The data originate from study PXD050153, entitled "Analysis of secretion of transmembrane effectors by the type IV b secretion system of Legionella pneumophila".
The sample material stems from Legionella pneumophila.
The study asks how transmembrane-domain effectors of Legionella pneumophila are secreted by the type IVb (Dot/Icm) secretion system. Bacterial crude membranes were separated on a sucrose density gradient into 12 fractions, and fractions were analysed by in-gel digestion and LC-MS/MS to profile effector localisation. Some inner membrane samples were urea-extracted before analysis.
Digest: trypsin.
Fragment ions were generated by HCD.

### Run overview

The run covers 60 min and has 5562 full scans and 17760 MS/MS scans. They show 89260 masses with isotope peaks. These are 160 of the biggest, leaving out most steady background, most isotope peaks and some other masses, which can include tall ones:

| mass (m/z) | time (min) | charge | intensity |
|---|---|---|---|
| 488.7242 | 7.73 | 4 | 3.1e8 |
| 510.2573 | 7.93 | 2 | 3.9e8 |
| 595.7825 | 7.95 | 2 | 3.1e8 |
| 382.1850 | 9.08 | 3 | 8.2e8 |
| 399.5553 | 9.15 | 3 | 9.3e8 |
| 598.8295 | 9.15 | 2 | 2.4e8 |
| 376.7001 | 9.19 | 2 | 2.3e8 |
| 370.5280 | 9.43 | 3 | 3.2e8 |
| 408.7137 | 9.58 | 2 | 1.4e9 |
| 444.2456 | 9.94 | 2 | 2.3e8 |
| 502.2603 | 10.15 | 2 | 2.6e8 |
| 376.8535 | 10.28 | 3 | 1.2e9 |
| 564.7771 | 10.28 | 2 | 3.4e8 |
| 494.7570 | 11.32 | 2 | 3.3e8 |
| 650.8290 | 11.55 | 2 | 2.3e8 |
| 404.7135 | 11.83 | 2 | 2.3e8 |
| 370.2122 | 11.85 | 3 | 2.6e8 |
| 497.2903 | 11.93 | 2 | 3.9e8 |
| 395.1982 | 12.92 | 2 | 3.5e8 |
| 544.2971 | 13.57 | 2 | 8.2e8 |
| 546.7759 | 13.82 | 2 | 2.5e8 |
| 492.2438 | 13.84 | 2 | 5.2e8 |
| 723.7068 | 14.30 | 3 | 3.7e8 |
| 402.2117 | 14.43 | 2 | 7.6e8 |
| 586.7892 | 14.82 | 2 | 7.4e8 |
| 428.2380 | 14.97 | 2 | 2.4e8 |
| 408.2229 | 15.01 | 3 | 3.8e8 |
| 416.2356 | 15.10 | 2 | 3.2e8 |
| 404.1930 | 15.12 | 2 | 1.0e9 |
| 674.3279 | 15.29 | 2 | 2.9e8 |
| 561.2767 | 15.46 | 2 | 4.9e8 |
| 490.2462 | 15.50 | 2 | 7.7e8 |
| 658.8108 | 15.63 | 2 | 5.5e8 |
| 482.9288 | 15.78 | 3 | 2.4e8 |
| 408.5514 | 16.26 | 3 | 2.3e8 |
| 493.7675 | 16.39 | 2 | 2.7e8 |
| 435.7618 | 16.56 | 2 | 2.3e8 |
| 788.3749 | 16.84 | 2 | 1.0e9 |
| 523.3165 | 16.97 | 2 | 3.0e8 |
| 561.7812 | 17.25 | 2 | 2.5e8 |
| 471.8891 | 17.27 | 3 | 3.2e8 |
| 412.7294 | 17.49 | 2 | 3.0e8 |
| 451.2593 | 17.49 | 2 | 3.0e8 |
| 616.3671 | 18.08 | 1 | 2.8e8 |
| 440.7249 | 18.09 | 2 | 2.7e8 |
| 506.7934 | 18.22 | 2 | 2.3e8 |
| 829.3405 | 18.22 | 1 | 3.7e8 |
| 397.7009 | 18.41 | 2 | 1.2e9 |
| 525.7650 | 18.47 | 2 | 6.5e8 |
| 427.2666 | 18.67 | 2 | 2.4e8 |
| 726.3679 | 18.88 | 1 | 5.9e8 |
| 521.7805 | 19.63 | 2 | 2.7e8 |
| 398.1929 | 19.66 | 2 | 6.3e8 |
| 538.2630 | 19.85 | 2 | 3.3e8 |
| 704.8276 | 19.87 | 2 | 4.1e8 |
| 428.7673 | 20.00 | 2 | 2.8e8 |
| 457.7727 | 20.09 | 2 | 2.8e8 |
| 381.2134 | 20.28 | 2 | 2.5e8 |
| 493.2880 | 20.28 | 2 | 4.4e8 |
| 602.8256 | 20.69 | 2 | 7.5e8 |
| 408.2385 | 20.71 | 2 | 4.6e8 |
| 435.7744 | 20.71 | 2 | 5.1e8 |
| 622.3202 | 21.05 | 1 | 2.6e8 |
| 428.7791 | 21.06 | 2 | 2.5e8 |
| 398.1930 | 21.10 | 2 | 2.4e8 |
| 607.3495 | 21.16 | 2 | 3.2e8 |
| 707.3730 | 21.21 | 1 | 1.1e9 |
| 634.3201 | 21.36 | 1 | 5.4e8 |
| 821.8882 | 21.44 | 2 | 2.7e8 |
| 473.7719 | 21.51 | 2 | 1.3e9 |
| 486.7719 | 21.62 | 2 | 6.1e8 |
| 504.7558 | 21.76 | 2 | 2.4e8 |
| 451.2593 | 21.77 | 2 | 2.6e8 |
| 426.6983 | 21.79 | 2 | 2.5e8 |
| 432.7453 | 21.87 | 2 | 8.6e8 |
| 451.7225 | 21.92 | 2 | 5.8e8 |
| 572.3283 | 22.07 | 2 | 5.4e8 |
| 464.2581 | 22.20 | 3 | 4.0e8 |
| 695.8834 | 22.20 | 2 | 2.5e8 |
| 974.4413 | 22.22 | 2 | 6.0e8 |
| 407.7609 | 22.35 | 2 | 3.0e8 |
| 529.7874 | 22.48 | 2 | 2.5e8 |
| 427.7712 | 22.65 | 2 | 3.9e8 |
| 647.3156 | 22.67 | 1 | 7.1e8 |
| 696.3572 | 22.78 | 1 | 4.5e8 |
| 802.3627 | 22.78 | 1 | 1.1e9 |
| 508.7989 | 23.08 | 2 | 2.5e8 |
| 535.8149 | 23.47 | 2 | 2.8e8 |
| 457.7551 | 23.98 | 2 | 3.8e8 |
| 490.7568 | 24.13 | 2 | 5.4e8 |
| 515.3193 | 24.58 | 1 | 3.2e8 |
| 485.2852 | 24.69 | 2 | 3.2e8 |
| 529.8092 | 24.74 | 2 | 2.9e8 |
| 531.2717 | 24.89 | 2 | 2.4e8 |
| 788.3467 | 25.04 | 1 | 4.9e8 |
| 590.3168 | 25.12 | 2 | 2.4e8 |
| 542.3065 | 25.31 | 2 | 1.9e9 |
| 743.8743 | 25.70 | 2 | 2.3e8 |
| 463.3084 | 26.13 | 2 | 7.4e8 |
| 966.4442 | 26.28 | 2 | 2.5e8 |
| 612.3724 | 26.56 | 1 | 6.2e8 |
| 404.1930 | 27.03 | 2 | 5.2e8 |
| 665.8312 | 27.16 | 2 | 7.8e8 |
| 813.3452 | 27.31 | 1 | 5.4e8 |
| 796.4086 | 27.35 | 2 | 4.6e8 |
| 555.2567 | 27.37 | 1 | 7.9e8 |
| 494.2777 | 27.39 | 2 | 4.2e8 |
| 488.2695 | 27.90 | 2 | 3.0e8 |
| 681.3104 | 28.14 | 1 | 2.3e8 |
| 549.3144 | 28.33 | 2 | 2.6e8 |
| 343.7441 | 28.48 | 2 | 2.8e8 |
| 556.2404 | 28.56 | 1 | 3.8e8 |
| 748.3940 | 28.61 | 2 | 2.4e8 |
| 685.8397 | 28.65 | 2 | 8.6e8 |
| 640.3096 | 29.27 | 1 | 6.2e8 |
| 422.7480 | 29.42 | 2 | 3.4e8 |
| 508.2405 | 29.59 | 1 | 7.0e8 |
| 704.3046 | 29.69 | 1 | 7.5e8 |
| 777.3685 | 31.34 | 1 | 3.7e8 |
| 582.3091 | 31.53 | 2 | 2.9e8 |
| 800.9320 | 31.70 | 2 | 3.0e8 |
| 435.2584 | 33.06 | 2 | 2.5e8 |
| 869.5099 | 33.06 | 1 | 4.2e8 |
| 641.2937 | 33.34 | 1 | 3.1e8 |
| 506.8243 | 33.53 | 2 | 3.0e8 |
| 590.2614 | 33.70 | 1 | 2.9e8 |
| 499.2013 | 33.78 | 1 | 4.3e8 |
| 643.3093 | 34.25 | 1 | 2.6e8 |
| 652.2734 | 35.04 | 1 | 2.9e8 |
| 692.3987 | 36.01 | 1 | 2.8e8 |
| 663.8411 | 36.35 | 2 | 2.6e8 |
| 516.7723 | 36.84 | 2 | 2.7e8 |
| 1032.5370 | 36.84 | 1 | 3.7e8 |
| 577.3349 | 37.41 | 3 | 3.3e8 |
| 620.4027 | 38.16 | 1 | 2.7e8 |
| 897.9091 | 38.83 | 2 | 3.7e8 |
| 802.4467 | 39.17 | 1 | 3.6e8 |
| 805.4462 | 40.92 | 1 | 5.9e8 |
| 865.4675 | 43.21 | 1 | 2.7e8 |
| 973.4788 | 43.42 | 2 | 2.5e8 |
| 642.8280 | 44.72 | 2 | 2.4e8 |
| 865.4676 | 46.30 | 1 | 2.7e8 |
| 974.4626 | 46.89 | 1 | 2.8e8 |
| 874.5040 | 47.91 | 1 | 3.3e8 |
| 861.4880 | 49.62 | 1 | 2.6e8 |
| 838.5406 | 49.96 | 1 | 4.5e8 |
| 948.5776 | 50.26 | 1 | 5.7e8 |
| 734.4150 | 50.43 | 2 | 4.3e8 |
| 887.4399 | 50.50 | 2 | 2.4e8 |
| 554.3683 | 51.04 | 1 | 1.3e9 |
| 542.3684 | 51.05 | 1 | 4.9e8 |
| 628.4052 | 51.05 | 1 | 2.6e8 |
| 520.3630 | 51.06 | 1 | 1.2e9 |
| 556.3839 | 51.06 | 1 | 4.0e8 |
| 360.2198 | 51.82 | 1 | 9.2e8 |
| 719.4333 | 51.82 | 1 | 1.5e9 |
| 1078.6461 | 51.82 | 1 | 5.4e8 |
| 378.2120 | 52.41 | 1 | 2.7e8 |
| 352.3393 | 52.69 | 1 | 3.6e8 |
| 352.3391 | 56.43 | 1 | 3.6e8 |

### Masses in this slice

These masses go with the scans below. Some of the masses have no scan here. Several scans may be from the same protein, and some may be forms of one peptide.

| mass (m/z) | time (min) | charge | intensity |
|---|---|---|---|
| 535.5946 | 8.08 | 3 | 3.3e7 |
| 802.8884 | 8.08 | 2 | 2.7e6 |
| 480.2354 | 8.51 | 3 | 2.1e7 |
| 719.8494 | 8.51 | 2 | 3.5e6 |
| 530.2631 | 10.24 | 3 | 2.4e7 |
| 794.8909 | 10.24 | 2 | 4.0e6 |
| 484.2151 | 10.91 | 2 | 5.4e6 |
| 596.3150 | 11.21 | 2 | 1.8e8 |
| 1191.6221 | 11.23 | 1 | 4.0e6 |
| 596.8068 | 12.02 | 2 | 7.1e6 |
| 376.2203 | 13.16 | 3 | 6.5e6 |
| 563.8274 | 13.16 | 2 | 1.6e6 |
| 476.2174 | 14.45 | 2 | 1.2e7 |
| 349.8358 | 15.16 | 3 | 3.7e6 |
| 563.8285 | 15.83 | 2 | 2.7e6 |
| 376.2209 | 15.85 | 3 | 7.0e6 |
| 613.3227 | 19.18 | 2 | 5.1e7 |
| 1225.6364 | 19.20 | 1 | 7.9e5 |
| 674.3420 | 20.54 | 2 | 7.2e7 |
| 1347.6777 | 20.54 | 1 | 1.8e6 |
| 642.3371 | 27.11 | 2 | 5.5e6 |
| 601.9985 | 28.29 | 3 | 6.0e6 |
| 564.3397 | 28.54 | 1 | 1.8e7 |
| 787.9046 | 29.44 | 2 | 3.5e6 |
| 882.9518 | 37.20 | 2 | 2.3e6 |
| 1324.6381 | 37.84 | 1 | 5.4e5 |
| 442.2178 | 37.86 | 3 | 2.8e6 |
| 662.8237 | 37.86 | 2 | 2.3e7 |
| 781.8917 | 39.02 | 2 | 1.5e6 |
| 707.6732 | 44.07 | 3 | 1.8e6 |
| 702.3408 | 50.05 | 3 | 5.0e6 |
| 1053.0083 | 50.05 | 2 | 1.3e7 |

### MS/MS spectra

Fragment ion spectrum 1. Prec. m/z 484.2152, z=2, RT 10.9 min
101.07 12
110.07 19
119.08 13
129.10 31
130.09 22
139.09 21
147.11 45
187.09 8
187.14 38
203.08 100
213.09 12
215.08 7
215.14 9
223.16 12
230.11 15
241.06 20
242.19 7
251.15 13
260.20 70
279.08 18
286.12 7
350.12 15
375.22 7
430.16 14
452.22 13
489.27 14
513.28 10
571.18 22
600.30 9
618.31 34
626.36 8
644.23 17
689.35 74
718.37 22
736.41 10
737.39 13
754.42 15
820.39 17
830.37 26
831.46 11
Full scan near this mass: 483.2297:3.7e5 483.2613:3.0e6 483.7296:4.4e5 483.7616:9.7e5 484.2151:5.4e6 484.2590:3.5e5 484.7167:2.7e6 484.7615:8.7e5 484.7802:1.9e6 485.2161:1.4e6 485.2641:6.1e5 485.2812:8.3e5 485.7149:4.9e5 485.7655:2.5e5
ID: M(ox)MAENDLK [0.95]
Protein: Dihydrolipoyllysine-residue succinyltransferase component of 2-oxoglutarate dehydrogenase complex (sucB, Q5ZY40)
Ion assignments:
101.07 12 n/a
110.07 19 n/a
119.08 13 n/a
129.10 31 y1-H2O
130.09 22 y1-NH3
139.09 21 n/a
147.11 45 y1
187.09 8 n/a
187.14 38 n/a
203.08 100 n/a
213.09 12 n/a
215.08 7 b2-CH4SO
215.14 9 n/a
223.16 12 n/a
230.11 15 n/a
241.06 20 n/a
242.19 7 y2-H2O
251.15 13 n/a
260.20 70 y2
279.08 18 b2
286.12 7 b3-CH4SO
350.12 15 b3
375.22 7 y3
430.16 14 internal AEND
452.22 13 precursor-CH4SO^2
489.27 14 y4
513.28 10 n/a
571.18 22 n/a
600.30 9 y5-H2O
618.31 34 y5
626.36 8 n/a
644.23 17 b6-CH4SO
689.35 74 y6
718.37 22 n/a
736.41 10 n/a
737.39 13 n/a
754.42 15 n/a
820.39 17 y7
830.37 26 n/a
831.46 11 n/a

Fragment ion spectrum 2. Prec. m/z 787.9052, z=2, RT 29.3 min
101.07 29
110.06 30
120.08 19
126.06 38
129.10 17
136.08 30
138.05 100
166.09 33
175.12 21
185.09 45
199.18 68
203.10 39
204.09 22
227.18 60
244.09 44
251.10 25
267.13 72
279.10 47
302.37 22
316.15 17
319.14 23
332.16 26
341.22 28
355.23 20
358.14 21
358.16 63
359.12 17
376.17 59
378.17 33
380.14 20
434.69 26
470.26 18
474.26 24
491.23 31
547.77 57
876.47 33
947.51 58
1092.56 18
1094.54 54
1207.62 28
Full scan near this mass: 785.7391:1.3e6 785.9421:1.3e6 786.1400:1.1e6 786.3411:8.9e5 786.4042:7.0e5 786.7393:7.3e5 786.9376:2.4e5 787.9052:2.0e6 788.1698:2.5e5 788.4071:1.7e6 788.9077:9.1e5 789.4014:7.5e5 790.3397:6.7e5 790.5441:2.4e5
ID: LLQAQHNAAM(ox)LTTF [0.99]
Protein: Dihydrolipoyllysine-residue succinyltransferase component of 2-oxoglutarate dehydrogenase complex (sucB, Q5ZY40)
Ion assignments:
101.07 29 imm(Q)
110.06 30 n/a
120.08 19 imm(F)
126.06 38 n/a
129.10 17 n/a
136.08 30 n/a
138.05 100 n/a
166.09 33 y1
175.12 21 n/a
185.09 45 n/a
199.18 68 a2
203.10 39 n/a
204.09 22 n/a
227.18 60 b2
244.09 44 n/a
251.10 25 n/a
267.13 72 y2
279.10 47 n/a
302.37 22 n/a
316.15 17 n/a
319.14 23 n/a
332.16 26 n/a
341.22 28 n/a
355.23 20 b3
358.14 21 n/a
358.16 63 n/a
359.12 17 n/a
376.17 59 n/a
378.17 33 n/a
380.14 20 n/a
434.69 26 n/a
470.26 18 n/a
474.26 24 b9^2
491.23 31 n/a
547.77 57 b10^2
876.47 33 b8
947.51 58 b9
1092.56 18 n/a
1094.54 54 b10
1207.62 28 b11

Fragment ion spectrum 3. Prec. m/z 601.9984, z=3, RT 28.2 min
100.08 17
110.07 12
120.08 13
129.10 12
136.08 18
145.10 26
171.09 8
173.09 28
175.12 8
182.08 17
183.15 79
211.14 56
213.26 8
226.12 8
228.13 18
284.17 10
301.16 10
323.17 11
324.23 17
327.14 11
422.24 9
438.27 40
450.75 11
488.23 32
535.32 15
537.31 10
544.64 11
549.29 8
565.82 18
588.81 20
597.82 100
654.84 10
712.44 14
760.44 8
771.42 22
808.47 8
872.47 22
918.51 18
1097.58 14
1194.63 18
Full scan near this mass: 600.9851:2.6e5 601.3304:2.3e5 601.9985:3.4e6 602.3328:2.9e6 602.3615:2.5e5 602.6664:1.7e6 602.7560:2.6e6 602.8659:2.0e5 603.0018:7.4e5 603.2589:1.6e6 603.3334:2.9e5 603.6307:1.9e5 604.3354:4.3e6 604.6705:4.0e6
ID: ATPIINPPQTGILGM(ox)HK [0.99]
Protein: Dihydrolipoyllysine-residue succinyltransferase component of 2-oxoglutarate dehydrogenase complex (sucB, Q5ZY40)
Ion assignments:
100.08 17 n/a
110.07 12 imm(H)
120.08 13 n/a
129.10 12 y1-H2O
136.08 18 n/a
145.10 26 a2
171.09 8 n/a
173.09 28 b2
175.12 8 n/a
182.08 17 n/a
183.15 79 internal PI-CO
211.14 56 internal PI
213.26 8 n/a
226.12 8 internal PQ
228.13 18 internal IN
284.17 10 y2
301.16 10 y5^2
323.17 11 internal PPQ
324.23 17 internal PII
327.14 11 n/a
422.24 9 internal INPP
438.27 40 internal PIIN
450.75 11 n/a
488.23 32 y4
535.32 15 internal PIINP
537.31 10 y5-CH4SO
544.64 11 y15^3
549.29 8 y10^2
565.82 18 y11-CH4SO^2
588.81 20 y11-H2O^2
597.82 100 y11^2
654.84 10 y12^2
712.44 14 n/a
760.44 8 n/a
771.42 22 y7
808.47 8 y8-CH4SO
872.47 22 y8
918.51 18 n/a
1097.58 14 y10
1194.63 18 y11

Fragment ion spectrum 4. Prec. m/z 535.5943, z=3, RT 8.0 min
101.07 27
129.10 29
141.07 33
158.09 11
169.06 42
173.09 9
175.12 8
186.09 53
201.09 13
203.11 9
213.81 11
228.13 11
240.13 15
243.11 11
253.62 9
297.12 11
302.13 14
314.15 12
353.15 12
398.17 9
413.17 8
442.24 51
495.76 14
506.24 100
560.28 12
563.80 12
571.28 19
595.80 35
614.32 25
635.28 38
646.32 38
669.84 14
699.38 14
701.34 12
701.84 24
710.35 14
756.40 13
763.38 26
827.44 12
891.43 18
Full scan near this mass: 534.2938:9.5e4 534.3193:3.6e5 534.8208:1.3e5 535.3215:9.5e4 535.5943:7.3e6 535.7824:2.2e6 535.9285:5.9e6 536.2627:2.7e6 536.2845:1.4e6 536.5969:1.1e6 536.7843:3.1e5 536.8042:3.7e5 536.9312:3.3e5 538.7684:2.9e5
ID: ANQTAEVQKEPSM(ox)R [0.99]
Protein: Dihydrolipoyllysine-residue succinyltransferase component of 2-oxoglutarate dehydrogenase complex (sucB, Q5ZY40)
Ion assignments:
101.07 27 imm(Q)
129.10 29 n/a
141.07 33 n/a
158.09 11 a2
169.06 42 b2-NH3
173.09 9 internal TA
175.12 8 y1
186.09 53 b2
201.09 13 internal AE
203.11 9 n/a
213.81 11 n/a
228.13 11 internal VQ
240.13 15 n/a
243.11 11 internal NQ
253.62 9 y4^2
297.12 11 b3-NH3
302.13 14 internal TAE
314.15 12 b3
353.15 12 n/a
398.17 9 b4-NH3
413.17 8 n/a
442.24 51 y4-CH4SO
495.76 14 y8^2
506.24 100 y4
560.28 12 y9^2
563.80 12 y10-CH4SO^2
571.28 19 y5-CH4SO
595.80 35 y10^2
614.32 25 y11-CH4SO^2
635.28 38 y5
646.32 38 y11^2
669.84 14 n/a
699.38 14 y6-CH4SO
701.34 12 y12-H2O^2
701.84 24 y12-NH3^2
710.35 14 y12^2
756.40 13 n/a
763.38 26 y6
827.44 12 y7-CH4SO
891.43 18 y7

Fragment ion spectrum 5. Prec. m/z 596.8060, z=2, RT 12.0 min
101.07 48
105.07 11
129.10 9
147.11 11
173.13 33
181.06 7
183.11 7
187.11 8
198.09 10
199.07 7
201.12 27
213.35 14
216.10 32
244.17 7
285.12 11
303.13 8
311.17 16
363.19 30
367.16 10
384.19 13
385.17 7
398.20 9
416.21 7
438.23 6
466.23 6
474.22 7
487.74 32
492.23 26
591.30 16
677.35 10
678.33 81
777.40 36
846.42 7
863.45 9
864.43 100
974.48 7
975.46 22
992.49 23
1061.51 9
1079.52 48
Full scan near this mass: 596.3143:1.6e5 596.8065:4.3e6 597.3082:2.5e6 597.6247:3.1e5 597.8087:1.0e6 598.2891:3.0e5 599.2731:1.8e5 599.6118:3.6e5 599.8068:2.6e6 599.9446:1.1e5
ID: ISQSVSVESQ(deam)K [0.98]
Protein: Dihydrolipoyllysine-residue succinyltransferase component of 2-oxoglutarate dehydrogenase complex (sucB, Q5ZY40)
Ion assignments:
101.07 48 imm(Q)
105.07 11 n/a
129.10 9 y1-H2O
147.11 11 y1
173.13 33 a2
181.06 7 n/a
183.11 7 b2-H2O
187.11 8 internal SV
198.09 10 internal SQ-H2O
199.07 7 n/a
201.12 27 b2
213.35 14 n/a
216.10 32 internal SQ
244.17 7 n/a
285.12 11 internal SQS-H2O
303.13 8 internal SQS
311.17 16 b3-H2O
363.19 30 y3
367.16 10 n/a
384.19 13 n/a
385.17 7 n/a
398.20 9 b4-H2O
416.21 7 b4
438.23 6 n/a
466.23 6 n/a
474.22 7 y4-H2O
487.74 32 y9-H2O^2
492.23 26 y4
591.30 16 y5
677.35 10 n/a
678.33 81 y6
777.40 36 y7
846.42 7 y8-H2O
863.45 9 n/a
864.43 100 y8
974.48 7 y9-H2O
975.46 22 y9-NH3
992.49 23 y9
1061.51 9 y10-H2O
1079.52 48 y10

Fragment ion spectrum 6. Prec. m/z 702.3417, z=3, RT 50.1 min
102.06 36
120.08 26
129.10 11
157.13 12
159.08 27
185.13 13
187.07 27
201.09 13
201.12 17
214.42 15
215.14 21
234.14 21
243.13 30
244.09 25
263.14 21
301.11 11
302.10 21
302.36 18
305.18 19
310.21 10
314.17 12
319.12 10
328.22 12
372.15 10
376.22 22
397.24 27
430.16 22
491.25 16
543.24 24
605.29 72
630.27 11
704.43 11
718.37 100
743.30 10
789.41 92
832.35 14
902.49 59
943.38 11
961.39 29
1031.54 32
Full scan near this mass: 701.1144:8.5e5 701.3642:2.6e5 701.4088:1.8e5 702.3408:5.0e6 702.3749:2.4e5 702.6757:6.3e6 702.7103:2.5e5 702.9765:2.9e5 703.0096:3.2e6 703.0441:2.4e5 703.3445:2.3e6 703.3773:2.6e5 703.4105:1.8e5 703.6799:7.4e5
ID: DADQLSMAEIELAINDAASK [0.99]
Protein: Dihydrolipoyllysine-residue succinyltransferase component of 2-oxoglutarate dehydrogenase complex (sucB, Q5ZY40)
Ion assignments:
102.06 36 imm(E)
120.08 26 n/a
129.10 11 y1-H2O
157.13 12 internal LA-CO
159.08 27 a2
185.13 13 internal LA
187.07 27 b2
201.09 13 internal AE
201.12 17 internal LS
214.42 15 n/a
215.14 21 internal EI-CO
234.14 21 y2
243.13 30 internal EI
244.09 25 internal DQ
263.14 21 n/a
301.11 11 internal NDA
302.10 21 b3
302.36 18 n/a
305.18 19 y3
310.21 10 n/a
314.17 12 internal AEI
319.12 10 n/a
328.22 12 n/a
372.15 10 internal NDAA
376.22 22 y4
397.24 27 n/a
430.16 22 b4
491.25 16 y5
543.24 24 b5
605.29 72 y6
630.27 11 b6
704.43 11 n/a
718.37 100 y7
743.30 10 b7-H2O
789.41 92 y8
832.35 14 b8
902.49 59 y9
943.38 11 b9-H2O
961.39 29 b9
1031.54 32 y10

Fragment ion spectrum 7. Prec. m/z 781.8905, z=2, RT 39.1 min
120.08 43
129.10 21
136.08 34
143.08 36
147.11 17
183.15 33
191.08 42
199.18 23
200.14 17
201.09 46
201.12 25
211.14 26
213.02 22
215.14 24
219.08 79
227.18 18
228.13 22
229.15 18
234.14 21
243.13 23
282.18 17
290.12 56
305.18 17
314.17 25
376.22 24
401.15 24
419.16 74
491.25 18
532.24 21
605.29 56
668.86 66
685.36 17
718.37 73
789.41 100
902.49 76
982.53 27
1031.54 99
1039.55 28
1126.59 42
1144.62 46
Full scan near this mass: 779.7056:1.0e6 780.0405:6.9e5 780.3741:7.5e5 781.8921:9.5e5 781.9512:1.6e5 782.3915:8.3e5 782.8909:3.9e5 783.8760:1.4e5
Against scan 6, this peptide measures about 542.24 Da lighter. The peaks in common include scan 6's y3, y4, y5, y6, y7, y8, y9 and y10. Shifted by that mass: scan 6's b8 to 290.12 (b3 here), b9 to 419.16 (b4 here).
ID: SMAEIELAINDAASK [0.99]
Protein: Dihydrolipoyllysine-residue succinyltransferase component of 2-oxoglutarate dehydrogenase complex (sucB, Q5ZY40)
Ion assignments:
120.08 43 n/a
129.10 21 y1-H2O
136.08 34 n/a
143.08 36 internal AA
147.11 17 y1
183.15 33 n/a
191.08 42 a2
199.18 23 n/a
200.14 17 internal IN-CO
201.09 46 internal AE
201.12 25 n/a
211.14 26 n/a
213.02 22 n/a
215.14 24 internal EI-CO
219.08 79 b2
227.18 18 n/a
228.13 22 internal IN
229.15 18 n/a
234.14 21 y2
243.13 23 internal EI
282.18 17 n/a
290.12 56 b3
305.18 17 y3
314.17 25 internal AEI
376.22 24 y4
401.15 24 b4-H2O
419.16 74 b4
491.25 18 y5
532.24 21 b5
605.29 56 y6
668.86 66 n/a
685.36 17 n/a
718.37 73 y7
789.41 100 y8
902.49 76 y9
982.53 27 n/a
1031.54 99 y10
1039.55 28 n/a
1126.59 42 n/a
1144.62 46 y11

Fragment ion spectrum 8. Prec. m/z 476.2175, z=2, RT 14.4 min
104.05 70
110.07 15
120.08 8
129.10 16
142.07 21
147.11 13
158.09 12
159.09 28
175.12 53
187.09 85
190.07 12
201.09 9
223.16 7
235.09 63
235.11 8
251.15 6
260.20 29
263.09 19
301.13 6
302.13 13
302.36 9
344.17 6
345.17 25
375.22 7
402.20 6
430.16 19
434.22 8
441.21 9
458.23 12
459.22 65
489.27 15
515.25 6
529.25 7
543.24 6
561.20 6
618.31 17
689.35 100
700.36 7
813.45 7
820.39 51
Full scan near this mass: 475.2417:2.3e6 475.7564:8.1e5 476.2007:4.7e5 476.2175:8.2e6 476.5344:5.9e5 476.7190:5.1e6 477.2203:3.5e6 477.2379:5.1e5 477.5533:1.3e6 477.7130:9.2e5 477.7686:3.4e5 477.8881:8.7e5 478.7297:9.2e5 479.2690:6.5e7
Compared with scan 1, the neutral mass is about 16.00 Da lighter. Shared peaks include scan 1's y1, y2, y3, y4, y5, y6 and y7. Shifted by that mass: that scan's b2 to 263.09.
ID: MMAENDLK [0.99]
Protein: Dihydrolipoyllysine-residue succinyltransferase component of 2-oxoglutarate dehydrogenase complex (sucB, Q5ZY40)
Ion assignments:
104.05 70 imm(M)
110.07 15 n/a
120.08 8 n/a
129.10 16 y1-H2O
142.07 21 n/a
147.11 13 y1
158.09 12 n/a
159.09 28 n/a
175.12 53 n/a
187.09 85 n/a
190.07 12 n/a
201.09 9 internal AE
223.16 7 n/a
235.09 63 a2
235.11 8 n/a
251.15 6 n/a
260.20 29 y2
263.09 19 b2
301.13 6 n/a
302.13 13 n/a
302.36 9 n/a
344.17 6 n/a
345.17 25 y6^2
375.22 7 y3
402.20 6 n/a
430.16 19 internal AEND
434.22 8 n/a
441.21 9 n/a
458.23 12 n/a
459.22 65 n/a
489.27 15 y4
515.25 6 n/a
529.25 7 n/a
543.24 6 n/a
561.20 6 n/a
618.31 17 y5
689.35 100 y6
700.36 7 n/a
813.45 7 n/a
820.39 51 y7

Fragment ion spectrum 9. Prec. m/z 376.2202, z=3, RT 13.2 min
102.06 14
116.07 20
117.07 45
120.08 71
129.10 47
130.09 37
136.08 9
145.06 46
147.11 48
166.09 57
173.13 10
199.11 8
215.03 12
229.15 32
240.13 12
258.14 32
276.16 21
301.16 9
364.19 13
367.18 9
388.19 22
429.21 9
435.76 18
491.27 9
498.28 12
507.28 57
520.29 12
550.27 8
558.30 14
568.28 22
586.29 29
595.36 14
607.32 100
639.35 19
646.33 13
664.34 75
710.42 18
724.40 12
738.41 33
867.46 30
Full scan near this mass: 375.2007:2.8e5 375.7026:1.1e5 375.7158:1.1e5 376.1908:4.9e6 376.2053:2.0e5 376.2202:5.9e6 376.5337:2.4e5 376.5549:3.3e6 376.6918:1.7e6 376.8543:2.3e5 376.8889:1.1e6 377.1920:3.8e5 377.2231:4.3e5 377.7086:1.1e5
ID: IE(me)ERPIVEK [0.85]
Protein: Dihydrolipoyllysine-residue succinyltransferase component of 2-oxoglutarate dehydrogenase complex (sucB, Q5ZY40)
Ion assignments:
102.06 14 imm(E)
116.07 20 n/a
117.07 45 n/a
120.08 71 n/a
129.10 47 y1-H2O
130.09 37 y1-NH3
136.08 9 n/a
145.06 46 n/a
147.11 48 y1
166.09 57 n/a
173.13 10 n/a
199.11 8 n/a
215.03 12 n/a
229.15 32 a2
240.13 12 n/a
258.14 32 y2-H2O
276.16 21 y2
301.16 9 n/a
364.19 13 n/a
367.18 9 n/a
388.19 22 n/a
429.21 9 internal E(me)ER
435.76 18 y7^2
491.27 9 n/a
498.28 12 y8-H2O^2
507.28 57 y8^2
520.29 12 n/a
550.27 8 n/a
558.30 14 n/a
568.28 22 n/a
586.29 29 n/a
595.36 14 n/a
607.32 100 n/a
639.35 19 b5
646.33 13 n/a
664.34 75 n/a
710.42 18 n/a
724.40 12 n/a
738.41 33 n/a
867.46 30 n/a

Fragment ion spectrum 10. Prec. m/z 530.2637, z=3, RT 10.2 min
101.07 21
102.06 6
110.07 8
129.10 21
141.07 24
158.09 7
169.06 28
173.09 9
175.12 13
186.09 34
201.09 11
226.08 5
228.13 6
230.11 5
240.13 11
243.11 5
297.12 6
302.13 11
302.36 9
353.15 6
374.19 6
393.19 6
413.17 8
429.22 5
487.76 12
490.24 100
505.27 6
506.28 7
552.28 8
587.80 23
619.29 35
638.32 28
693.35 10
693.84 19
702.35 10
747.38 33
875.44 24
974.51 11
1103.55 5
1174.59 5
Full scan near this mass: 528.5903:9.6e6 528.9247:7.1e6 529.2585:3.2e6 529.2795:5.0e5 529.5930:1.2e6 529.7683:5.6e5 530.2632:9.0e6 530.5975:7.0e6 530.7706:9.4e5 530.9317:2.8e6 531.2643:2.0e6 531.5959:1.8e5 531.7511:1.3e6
Against scan 4, the neutral mass is about 15.99 Da lighter. The peaks in common include scan 4's b2 and y1. Shifted by that mass, divided by the ion's charge: that scan's y4 to 490.24, y5 to 619.29, y6 to 747.38, y7 to 875.44, y8^2 to 487.76.
ID: ANQTAEVQKEPSMR [0.99]
Protein: Dihydrolipoyllysine-residue succinyltransferase component of 2-oxoglutarate dehydrogenase complex (sucB, Q5ZY40)
Ion assignments:
101.07 21 imm(Q)
102.06 6 imm(E)
110.07 8 n/a
129.10 21 n/a
141.07 24 n/a
158.09 7 a2
169.06 28 b2-NH3
173.09 9 internal TA
175.12 13 y1
186.09 34 b2
201.09 11 internal AE
226.08 5 n/a
228.13 6 internal VQ
230.11 5 internal QT
240.13 11 n/a
243.11 5 internal NQ
297.12 6 b3-NH3
302.13 11 internal TAE
302.36 9 n/a
353.15 6 n/a
374.19 6 y6^2
393.19 6 y3
413.17 8 n/a
429.22 5 y7-H2O^2
487.76 12 y8^2
490.24 100 y4
505.27 6 n/a
506.28 7 n/a
552.28 8 y9^2
587.80 23 y10^2
619.29 35 y5
638.32 28 y11^2
693.35 10 y12-H2O^2
693.84 19 y12-NH3^2
702.35 10 y12^2
747.38 33 y6
875.44 24 y7
974.51 11 y8
1103.55 5 y9
1174.59 5 y10

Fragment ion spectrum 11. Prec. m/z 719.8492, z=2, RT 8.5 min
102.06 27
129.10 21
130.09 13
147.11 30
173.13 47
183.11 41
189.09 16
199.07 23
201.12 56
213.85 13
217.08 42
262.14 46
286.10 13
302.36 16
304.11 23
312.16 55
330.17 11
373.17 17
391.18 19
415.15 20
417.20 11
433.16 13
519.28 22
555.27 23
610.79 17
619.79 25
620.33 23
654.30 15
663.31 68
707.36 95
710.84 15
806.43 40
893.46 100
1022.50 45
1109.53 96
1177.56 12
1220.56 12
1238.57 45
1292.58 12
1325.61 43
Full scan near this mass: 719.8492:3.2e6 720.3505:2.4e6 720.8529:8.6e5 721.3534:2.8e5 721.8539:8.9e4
ID: ISESESVSTKEDK [0.99]
Protein: Dihydrolipoyllysine-residue succinyltransferase component of 2-oxoglutarate dehydrogenase complex (sucB, Q5ZY40)
Ion assignments:
102.06 27 imm(E)
129.10 21 y1-H2O
130.09 13 y1-NH3
147.11 30 y1
173.13 47 a2
183.11 41 b2-H2O
189.09 16 internal ST
199.07 23 internal SE-H2O
201.12 56 b2
213.85 13 n/a
217.08 42 internal SE
262.14 46 y2
286.10 13 internal SES-H2O
302.36 16 n/a
304.11 23 internal SES
312.16 55 b3-H2O
330.17 11 b3
373.17 17 y3-H2O
391.18 19 y3
415.15 20 n/a
417.20 11 b4
433.16 13 internal SESE
519.28 22 y4
555.27 23 y10^2
610.79 17 y11-H2O^2
619.79 25 y11^2
620.33 23 y5
654.30 15 y12-H2O^2
663.31 68 y12^2
707.36 95 y6
710.84 15 precursor-H2O^2
806.43 40 y7
893.46 100 y8
1022.50 45 y9
1109.53 96 y10
1177.56 12 b11
1220.56 12 y11-H2O
1238.57 45 y11
1292.58 12 b12
1325.61 43 y12

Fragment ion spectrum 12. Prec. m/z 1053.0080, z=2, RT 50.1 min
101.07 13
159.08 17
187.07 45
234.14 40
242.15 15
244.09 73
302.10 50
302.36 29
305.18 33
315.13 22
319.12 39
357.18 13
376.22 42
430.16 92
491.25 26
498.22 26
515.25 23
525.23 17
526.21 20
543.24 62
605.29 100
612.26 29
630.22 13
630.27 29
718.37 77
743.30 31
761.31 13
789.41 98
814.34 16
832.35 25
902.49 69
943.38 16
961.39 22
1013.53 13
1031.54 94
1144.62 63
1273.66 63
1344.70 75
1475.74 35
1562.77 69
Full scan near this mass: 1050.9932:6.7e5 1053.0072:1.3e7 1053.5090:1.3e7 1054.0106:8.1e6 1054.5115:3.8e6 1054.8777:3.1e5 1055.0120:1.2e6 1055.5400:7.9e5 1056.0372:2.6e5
The same neutral mass as scan 6, at another charge and at about the same time. Shared peaks include scan 6's y3, y4, y5, y6, y7, y8, y9 and y10.
ID: DADQLSMAEIELAINDAASK [0.99]
Protein: Dihydrolipoyllysine-residue succinyltransferase component of 2-oxoglutarate dehydrogenase complex (sucB, Q5ZY40)
Ion assignments:
101.07 13 imm(Q)
159.08 17 a2
187.07 45 b2
234.14 40 y2
242.15 15 internal QL
244.09 73 internal DQ
302.10 50 b3
302.36 29 n/a
305.18 33 y3
315.13 22 internal ADQ
319.12 39 n/a
357.18 13 internal DQL
376.22 42 y4
430.16 92 b4
491.25 26 y5
498.22 26 n/a
515.25 23 a5
525.23 17 b5-H2O
526.21 20 b5-NH3
543.24 62 b5
605.29 100 y6
612.26 29 b6-H2O
630.22 13 n/a
630.27 29 b6
718.37 77 y7
743.30 31 b7-H2O
761.31 13 b7
789.41 98 y8
814.34 16 b8-H2O
832.35 25 b8
902.49 69 y9
943.38 16 b9-H2O
961.39 22 b9
1013.53 13 y10-H2O
1031.54 94 y10
1144.62 63 y11
1273.66 63 y12
1344.70 75 y13
1475.74 35 y14
1562.77 69 y15

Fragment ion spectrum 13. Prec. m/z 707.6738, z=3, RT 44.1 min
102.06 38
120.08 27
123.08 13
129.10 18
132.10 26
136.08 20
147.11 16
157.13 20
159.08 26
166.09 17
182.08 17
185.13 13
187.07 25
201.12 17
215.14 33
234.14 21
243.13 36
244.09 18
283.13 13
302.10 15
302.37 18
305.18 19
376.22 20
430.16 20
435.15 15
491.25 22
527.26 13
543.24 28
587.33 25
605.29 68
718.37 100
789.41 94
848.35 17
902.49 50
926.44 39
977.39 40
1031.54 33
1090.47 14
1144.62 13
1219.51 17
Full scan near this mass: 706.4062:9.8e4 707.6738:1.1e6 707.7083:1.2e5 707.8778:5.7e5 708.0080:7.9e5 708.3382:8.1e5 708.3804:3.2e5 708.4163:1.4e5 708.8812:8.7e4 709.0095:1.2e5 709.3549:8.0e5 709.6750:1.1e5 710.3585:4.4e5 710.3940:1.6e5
Relative to scan 6, this peptide measures about 16.00 Da heavier. The peaks in common include scan 6's y3, y4, y5, y6, y7, y8, y9 and y10. Shifted by that mass: that scan's b8 to 848.35, b9 to 977.39.
ID: DADQLSM(ox)AEIELAINDAASK [0.99]
Protein: Dihydrolipoyllysine-residue succinyltransferase component of 2-oxoglutarate dehydrogenase complex (sucB, Q5ZY40)
Ion assignments:
102.06 38 imm(E)
120.08 27 n/a
123.08 13 n/a
129.10 18 y1-H2O
132.10 26 n/a
136.08 20 n/a
147.11 16 y1
157.13 20 internal LA-CO
159.08 26 a2
166.09 17 n/a
182.08 17 n/a
185.13 13 internal LA
187.07 25 b2
201.12 17 internal LS
215.14 33 internal EI-CO
234.14 21 y2
243.13 36 internal EI
244.09 18 internal DQ
283.13 13 n/a
302.10 15 b3
302.37 18 n/a
305.18 19 y3
376.22 20 y4
430.16 20 b4
435.15 15 internal SM(ox)AE
491.25 22 y5
527.26 13 n/a
543.24 28 b5
587.33 25 n/a
605.29 68 y6
718.37 100 y7
789.41 94 y8
848.35 17 b8
902.49 50 y9
926.44 39 n/a
977.39 40 b9
1031.54 33 y10
1090.47 14 b10
1144.62 13 y11
1219.51 17 b11

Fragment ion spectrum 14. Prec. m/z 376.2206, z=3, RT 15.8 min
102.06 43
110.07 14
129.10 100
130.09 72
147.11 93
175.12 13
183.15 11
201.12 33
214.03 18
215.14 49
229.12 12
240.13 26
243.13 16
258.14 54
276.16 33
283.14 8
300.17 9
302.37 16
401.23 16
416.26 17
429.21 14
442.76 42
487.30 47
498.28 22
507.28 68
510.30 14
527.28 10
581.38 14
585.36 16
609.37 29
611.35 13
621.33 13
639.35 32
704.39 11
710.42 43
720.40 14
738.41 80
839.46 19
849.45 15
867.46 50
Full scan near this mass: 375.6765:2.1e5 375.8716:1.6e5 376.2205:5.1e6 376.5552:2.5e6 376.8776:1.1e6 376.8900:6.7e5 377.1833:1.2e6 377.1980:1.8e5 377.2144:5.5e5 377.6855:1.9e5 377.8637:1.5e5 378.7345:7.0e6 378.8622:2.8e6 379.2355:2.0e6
The same precursor as scan 9, but 3 min later. A modification may sit on another residue here, which would move the fragments between the two sites. Recurring here: that scan's b5, y1, y2 and y8^2.
ID: IEE(me)RPIVEK [0.85]
Protein: Dihydrolipoyllysine-residue succinyltransferase component of 2-oxoglutarate dehydrogenase complex (sucB, Q5ZY40)
Ion assignments:
102.06 43 imm(E)
110.07 14 n/a
129.10 100 y1-H2O
130.09 72 y1-NH3
147.11 93 y1
175.12 13 n/a
183.15 11 n/a
201.12 33 internal VE-CO
214.03 18 n/a
215.14 49 a2
229.12 12 internal VE
240.13 26 n/a
243.13 16 b2
258.14 54 y2-H2O
276.16 33 y2
283.14 8 n/a
300.17 9 internal E(me)R
302.37 16 n/a
401.23 16 n/a
416.26 17 n/a
429.21 14 internal EE(me)R
442.76 42 y7^2
487.30 47 n/a
498.28 22 y8-H2O^2
507.28 68 y8^2
510.30 14 internal E(me)RPI
527.28 10 n/a
581.38 14 n/a
585.36 16 y5
609.37 29 n/a
611.35 13 a5
621.33 13 b5-H2O
639.35 32 b5
704.39 11 n/a
710.42 43 n/a
720.40 14 n/a
738.41 80 n/a
839.46 19 n/a
849.45 15 n/a
867.46 50 n/a

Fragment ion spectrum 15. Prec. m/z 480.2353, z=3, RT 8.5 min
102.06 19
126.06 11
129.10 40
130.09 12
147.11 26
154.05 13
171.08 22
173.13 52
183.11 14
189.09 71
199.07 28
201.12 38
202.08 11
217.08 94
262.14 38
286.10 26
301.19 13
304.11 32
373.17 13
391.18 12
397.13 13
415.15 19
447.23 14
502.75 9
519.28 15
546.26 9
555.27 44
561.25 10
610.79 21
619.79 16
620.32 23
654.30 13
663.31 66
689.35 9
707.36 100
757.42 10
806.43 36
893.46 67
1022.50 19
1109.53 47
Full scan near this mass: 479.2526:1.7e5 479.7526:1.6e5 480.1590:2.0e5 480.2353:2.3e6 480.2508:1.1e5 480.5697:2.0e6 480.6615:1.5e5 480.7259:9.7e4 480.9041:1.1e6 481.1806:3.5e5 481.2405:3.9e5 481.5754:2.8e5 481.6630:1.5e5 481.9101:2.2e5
Same neutral mass as scan 11, at another charge and at about the same time. Shared peaks include scan 11's y6, y7, y8, y9, y10, y10^2, y11^2 and y12^2.
ID: ISESESVSTKEDK [0.99]
Protein: Dihydrolipoyllysine-residue succinyltransferase component of 2-oxoglutarate dehydrogenase complex (sucB, Q5ZY40)
Ion assignments:
102.06 19 imm(E)
126.06 11 n/a
129.10 40 y1-H2O
130.09 12 y1-NH3
147.11 26 y1
154.05 13 n/a
171.08 22 internal ST-H2O
173.13 52 a2
183.11 14 b2-H2O
189.09 71 internal ST
199.07 28 internal SE-H2O
201.12 38 b2
202.08 11 n/a
217.08 94 internal SE
262.14 38 y2
286.10 26 internal SES-H2O
301.19 13 n/a
304.11 32 internal SES
373.17 13 y3-H2O
391.18 12 y3
397.13 13 n/a
415.15 19 n/a
447.23 14 y8^2
502.75 9 y9-H2O^2
519.28 15 y4
546.26 9 y10-H2O^2
555.27 44 y10^2
561.25 10 n/a
610.79 21 y11-H2O^2
619.79 16 y11^2
620.32 23 y5
654.30 13 y12-H2O^2
663.31 66 y12^2
689.35 9 y6-H2O
707.36 100 y6
757.42 10 n/a
806.43 36 y7
893.46 67 y8
1022.50 19 y9
1109.53 47 y10

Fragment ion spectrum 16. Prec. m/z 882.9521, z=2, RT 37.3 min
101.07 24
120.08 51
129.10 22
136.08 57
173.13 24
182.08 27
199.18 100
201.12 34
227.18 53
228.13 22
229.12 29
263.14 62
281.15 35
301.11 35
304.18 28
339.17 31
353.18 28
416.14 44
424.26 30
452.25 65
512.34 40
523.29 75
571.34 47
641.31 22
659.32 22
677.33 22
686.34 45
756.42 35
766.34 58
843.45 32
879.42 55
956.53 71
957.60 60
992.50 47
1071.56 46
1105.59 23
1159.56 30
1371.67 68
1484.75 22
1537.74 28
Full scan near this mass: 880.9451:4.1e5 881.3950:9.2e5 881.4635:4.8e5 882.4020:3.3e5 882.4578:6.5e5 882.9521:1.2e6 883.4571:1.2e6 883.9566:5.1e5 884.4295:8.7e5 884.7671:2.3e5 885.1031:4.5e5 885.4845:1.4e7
ID: RFPAVNASIDGQDIVY [0.99]
Protein: Dihydrolipoyllysine-residue succinyltransferase component of 2-oxoglutarate dehydrogenase complex (sucB, Q5ZY40)
Ion assignments:
101.07 24 imm(Q)
120.08 51 imm(F)
129.10 22 n/a
136.08 57 imm(Y)
173.13 24 n/a
182.08 27 y1
199.18 100 n/a
201.12 34 n/a
227.18 53 n/a
228.13 22 n/a
229.12 29 n/a
263.14 62 y2-H2O
281.15 35 y2
301.11 35 internal DGQ
304.18 28 b2
339.17 31 n/a
353.18 28 n/a
416.14 44 internal DGQD
424.26 30 n/a
452.25 65 n/a
512.34 40 n/a
523.29 75 n/a
571.34 47 b5
641.31 22 n/a
659.32 22 n/a
677.33 22 b13-H2O^2
686.34 45 b13^2
756.42 35 b7
766.34 58 n/a
843.45 32 b8
879.42 55 n/a
956.53 71 b9
957.60 60 n/a
992.50 47 n/a
1071.56 46 b10
1105.59 23 n/a
1159.56 30 n/a
1371.67 68 b13
1484.75 22 b14
1537.74 28 n/a

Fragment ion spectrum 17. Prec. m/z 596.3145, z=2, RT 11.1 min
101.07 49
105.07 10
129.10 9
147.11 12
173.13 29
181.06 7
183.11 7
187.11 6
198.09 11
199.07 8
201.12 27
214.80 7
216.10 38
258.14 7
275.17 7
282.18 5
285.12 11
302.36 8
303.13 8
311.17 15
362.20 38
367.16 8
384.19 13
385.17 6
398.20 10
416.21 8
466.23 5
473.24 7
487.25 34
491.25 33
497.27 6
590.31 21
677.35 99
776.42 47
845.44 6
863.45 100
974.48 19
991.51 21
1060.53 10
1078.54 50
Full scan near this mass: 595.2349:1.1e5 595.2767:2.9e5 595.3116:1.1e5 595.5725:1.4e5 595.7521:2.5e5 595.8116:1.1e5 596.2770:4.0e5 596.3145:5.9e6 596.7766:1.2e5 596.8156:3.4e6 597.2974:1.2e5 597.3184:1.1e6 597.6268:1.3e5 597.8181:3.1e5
Relative to scan 5, this peptide measures about 0.98 Da lighter. Recurring here: scan 5's b2, b4 and y1. Shifted by that mass: scan 5's y3 to 362.20, y4 to 491.25, y5 to 590.31, y6 to 677.35, y7 to 776.42.
ID: ISQSVSVESQK [0.99]
Protein: Dihydrolipoyllysine-residue succinyltransferase component of 2-oxoglutarate dehydrogenase complex (sucB, Q5ZY40)
Ion assignments:
101.07 49 imm(Q)
105.07 10 n/a
129.10 9 y1-H2O
147.11 12 y1
173.13 29 a2
181.06 7 n/a
183.11 7 b2-H2O
187.11 6 internal SV
198.09 11 internal SQ-H2O
199.07 8 n/a
201.12 27 b2
214.80 7 n/a
216.10 38 internal SQ
258.14 7 y2-NH3
275.17 7 y2
282.18 5 n/a
285.12 11 internal SQS-H2O
302.36 8 n/a
303.13 8 internal SQS
311.17 15 b3-H2O
362.20 38 y3
367.16 8 n/a
384.19 13 n/a
385.17 6 n/a
398.20 10 b4-H2O
416.21 8 b4
466.23 5 n/a
473.24 7 y4-H2O
487.25 34 y9-H2O^2
491.25 33 y4
497.27 6 b5-H2O
590.31 21 y5
677.35 99 y6
776.42 47 y7
845.44 6 y8-H2O
863.45 100 y8
974.48 19 y9-NH3
991.51 21 y9
1060.53 10 y10-H2O
1078.54 50 y10

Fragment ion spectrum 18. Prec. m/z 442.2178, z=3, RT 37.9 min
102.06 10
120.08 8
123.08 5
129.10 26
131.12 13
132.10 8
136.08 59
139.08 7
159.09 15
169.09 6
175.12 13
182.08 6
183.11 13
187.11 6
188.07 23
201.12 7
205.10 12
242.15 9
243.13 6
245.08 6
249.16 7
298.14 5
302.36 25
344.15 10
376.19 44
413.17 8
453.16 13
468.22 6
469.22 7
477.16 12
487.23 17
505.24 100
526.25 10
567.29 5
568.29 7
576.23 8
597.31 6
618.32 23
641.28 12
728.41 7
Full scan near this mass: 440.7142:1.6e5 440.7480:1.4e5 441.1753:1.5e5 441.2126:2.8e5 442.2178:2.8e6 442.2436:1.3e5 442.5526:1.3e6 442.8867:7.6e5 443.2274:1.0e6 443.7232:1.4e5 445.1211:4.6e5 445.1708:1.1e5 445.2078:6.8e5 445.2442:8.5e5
ID: EDVLSYIESNR [0.99]
Protein: Dihydrolipoyllysine-residue succinyltransferase component of 2-oxoglutarate dehydrogenase complex (sucB, Q5ZY40)
Ion assignments:
102.06 10 a1
120.08 8 n/a
123.08 5 n/a
129.10 26 n/a
131.12 13 n/a
132.10 8 n/a
136.08 59 imm(Y)
139.08 7 n/a
159.09 15 n/a
169.09 6 n/a
175.12 13 y1
182.08 6 n/a
183.11 13 internal LS-H2O
187.11 6 n/a
188.07 23 n/a
201.12 7 internal LS
205.10 12 n/a
242.15 9 n/a
243.13 6 internal IE
245.08 6 b2
249.16 7 n/a
298.14 5 n/a
302.36 25 n/a
344.15 10 b3
376.19 44 y3
413.17 8 n/a
453.16 13 n/a
468.22 6 n/a
469.22 7 n/a
477.16 12 n/a
487.23 17 y4-H2O
505.24 100 y4
526.25 10 b5-H2O
567.29 5 n/a
568.29 7 n/a
576.23 8 n/a
597.31 6 n/a
618.32 23 y5
641.28 12 n/a
728.41 7 n/a

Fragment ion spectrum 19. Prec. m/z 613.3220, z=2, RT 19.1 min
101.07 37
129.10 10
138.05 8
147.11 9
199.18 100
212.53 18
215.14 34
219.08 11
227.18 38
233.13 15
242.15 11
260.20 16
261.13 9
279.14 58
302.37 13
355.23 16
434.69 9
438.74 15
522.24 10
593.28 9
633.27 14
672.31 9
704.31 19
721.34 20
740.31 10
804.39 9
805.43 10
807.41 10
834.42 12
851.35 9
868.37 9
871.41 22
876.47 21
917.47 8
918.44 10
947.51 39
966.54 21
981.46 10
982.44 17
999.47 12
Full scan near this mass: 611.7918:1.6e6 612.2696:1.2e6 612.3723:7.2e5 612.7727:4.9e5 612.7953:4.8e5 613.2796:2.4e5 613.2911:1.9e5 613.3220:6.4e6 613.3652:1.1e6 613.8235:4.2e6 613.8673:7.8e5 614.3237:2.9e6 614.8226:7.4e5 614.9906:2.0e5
Relative to scan 2, this peptide measures about 349.17 Da lighter. Recurring here: scan 2's b2, b3, b8 and b9.
ID: LLQAQHNAAM(ox)L [0.99]
Protein: Dihydrolipoyllysine-residue succinyltransferase component of 2-oxoglutarate dehydrogenase complex (sucB, Q5ZY40)
Ion assignments:
101.07 37 imm(Q)
129.10 10 n/a
138.05 8 n/a
147.11 9 n/a
199.18 100 a2
212.53 18 n/a
215.14 34 y2-CH4SO
219.08 11 internal AM(ox)
227.18 38 b2
233.13 15 n/a
242.15 11 internal LQ
260.20 16 n/a
261.13 9 y2-H2O
279.14 58 y2
302.37 13 n/a
355.23 16 b3
434.69 9 n/a
438.74 15 b8^2
522.24 10 n/a
593.28 9 n/a
633.27 14 n/a
672.31 9 y6
704.31 19 n/a
721.34 20 n/a
740.31 10 n/a
804.39 9 n/a
805.43 10 b7
807.41 10 y8-CH4SO
834.42 12 n/a
851.35 9 n/a
868.37 9 n/a
871.41 22 y8
876.47 21 b8
917.47 8 n/a
918.44 10 n/a
947.51 39 b9
966.54 21 n/a
981.46 10 n/a
982.44 17 y9-NH3
999.47 12 y9

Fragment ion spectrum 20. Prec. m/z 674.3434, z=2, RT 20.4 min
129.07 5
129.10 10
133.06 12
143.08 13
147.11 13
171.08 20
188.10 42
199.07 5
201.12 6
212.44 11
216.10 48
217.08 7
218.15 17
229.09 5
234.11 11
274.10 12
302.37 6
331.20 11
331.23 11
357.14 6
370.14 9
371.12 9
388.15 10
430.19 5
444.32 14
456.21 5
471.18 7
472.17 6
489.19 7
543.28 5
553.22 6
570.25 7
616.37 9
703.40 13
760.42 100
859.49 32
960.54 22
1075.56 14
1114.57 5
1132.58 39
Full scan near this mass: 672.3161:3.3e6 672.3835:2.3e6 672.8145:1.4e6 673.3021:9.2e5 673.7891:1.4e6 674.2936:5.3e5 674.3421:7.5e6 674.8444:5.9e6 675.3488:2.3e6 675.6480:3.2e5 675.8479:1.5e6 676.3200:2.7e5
ID: NTGDTVGSGDLLAK [0.99]
Protein: Dihydrolipoyllysine-residue succinyltransferase component of 2-oxoglutarate dehydrogenase complex (sucB, Q5ZY40)
Ion assignments:
129.07 5 n/a
129.10 10 y1-H2O
133.06 12 n/a
143.08 13 n/a
147.11 13 y1
171.08 20 n/a
188.10 42 a2
199.07 5 b2-NH3
201.12 6 y2-NH3
212.44 11 n/a
216.10 48 b2
217.08 7 internal DT
218.15 17 y2
229.09 5 n/a
234.11 11 n/a
274.10 12 internal TGD
302.37 6 n/a
331.20 11 n/a
331.23 11 y3
357.14 6 n/a
370.14 9 b4-H2O
371.12 9 b4-NH3
388.15 10 b4
430.19 5 n/a
444.32 14 y4
456.21 5 n/a
471.18 7 b5-H2O
472.17 6 b5-NH3
489.19 7 b5
543.28 5 n/a
553.22 6 n/a
570.25 7 b6-H2O
616.37 9 y6
703.40 13 y7
760.42 100 y8
859.49 32 y9
960.54 22 y10
1075.56 14 y11
1114.57 5 y12-H2O
1132.58 39 y12

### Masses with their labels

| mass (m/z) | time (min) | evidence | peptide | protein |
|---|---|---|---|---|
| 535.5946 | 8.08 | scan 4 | ANQTAEVQKEPSM(ox)R | sucB |
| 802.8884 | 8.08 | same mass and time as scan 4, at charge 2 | ANQTAEVQKEPSM(ox)R | sucB |
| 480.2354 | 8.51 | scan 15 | ISESESVSTKEDK | sucB |
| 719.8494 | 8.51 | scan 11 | ISESESVSTKEDK | sucB |
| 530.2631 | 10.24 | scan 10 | ANQTAEVQKEPSMR | sucB |
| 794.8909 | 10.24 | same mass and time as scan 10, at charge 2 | ANQTAEVQKEPSMR | sucB |
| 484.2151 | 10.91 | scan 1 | M(ox)MAENDLK | sucB |
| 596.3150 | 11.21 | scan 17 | ISQSVSVESQK | sucB |
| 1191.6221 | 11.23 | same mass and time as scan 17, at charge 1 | ISQSVSVESQK | sucB |
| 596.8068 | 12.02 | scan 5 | ISQSVSVESQ(deam)K | sucB |
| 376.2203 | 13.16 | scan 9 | IE(me)ERPIVEK | sucB |
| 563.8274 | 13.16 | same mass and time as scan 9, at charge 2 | IE(me)ERPIVEK | sucB |
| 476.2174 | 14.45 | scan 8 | MMAENDLK | sucB |
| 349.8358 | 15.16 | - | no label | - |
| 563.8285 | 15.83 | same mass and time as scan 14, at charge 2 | IEE(me)RPIVEK | sucB |
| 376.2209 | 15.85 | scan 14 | IEE(me)RPIVEK | sucB |
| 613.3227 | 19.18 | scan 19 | LLQAQHNAAM(ox)L | sucB |
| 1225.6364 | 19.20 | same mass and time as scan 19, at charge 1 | LLQAQHNAAM(ox)L | sucB |
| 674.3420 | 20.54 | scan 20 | NTGDTVGSGDLLAK | sucB |
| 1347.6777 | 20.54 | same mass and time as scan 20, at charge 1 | NTGDTVGSGDLLAK | sucB |
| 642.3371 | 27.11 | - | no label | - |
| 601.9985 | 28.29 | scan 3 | ATPIINPPQTGILGM(ox)HK | sucB |
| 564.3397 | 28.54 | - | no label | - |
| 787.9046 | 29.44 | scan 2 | LLQAQHNAAM(ox)LTTF | sucB |
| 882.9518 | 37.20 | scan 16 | RFPAVNASIDGQDIVY | sucB |
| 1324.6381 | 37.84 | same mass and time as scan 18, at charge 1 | EDVLSYIESNR | sucB |
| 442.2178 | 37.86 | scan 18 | EDVLSYIESNR | sucB |
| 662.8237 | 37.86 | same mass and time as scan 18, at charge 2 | EDVLSYIESNR | sucB |
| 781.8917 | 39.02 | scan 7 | SMAEIELAINDAASK | sucB |
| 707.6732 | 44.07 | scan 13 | DADQLSM(ox)AEIELAINDAASK | sucB |
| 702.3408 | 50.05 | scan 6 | DADQLSMAEIELAINDAASK | sucB |
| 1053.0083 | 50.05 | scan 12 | DADQLSMAEIELAINDAASK | sucB |

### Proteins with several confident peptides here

- Scans 1, 2, 3, 4, 5, 6, 7, 8, 9, 10, 11, 12, 13, 14, 15, 16, 17, 18, 19 and 20: 13 peptides of Dihydrolipoyllysine-residue succinyltransferase component of 2-oxoglutarate dehydrogenase complex (sucB, Q5ZY40). These scans cover residues 62-86, 101-113, 122-129, 145-155, 158-171, 196-209, 252-267, 290-309 and 338-363 of its 409 residues.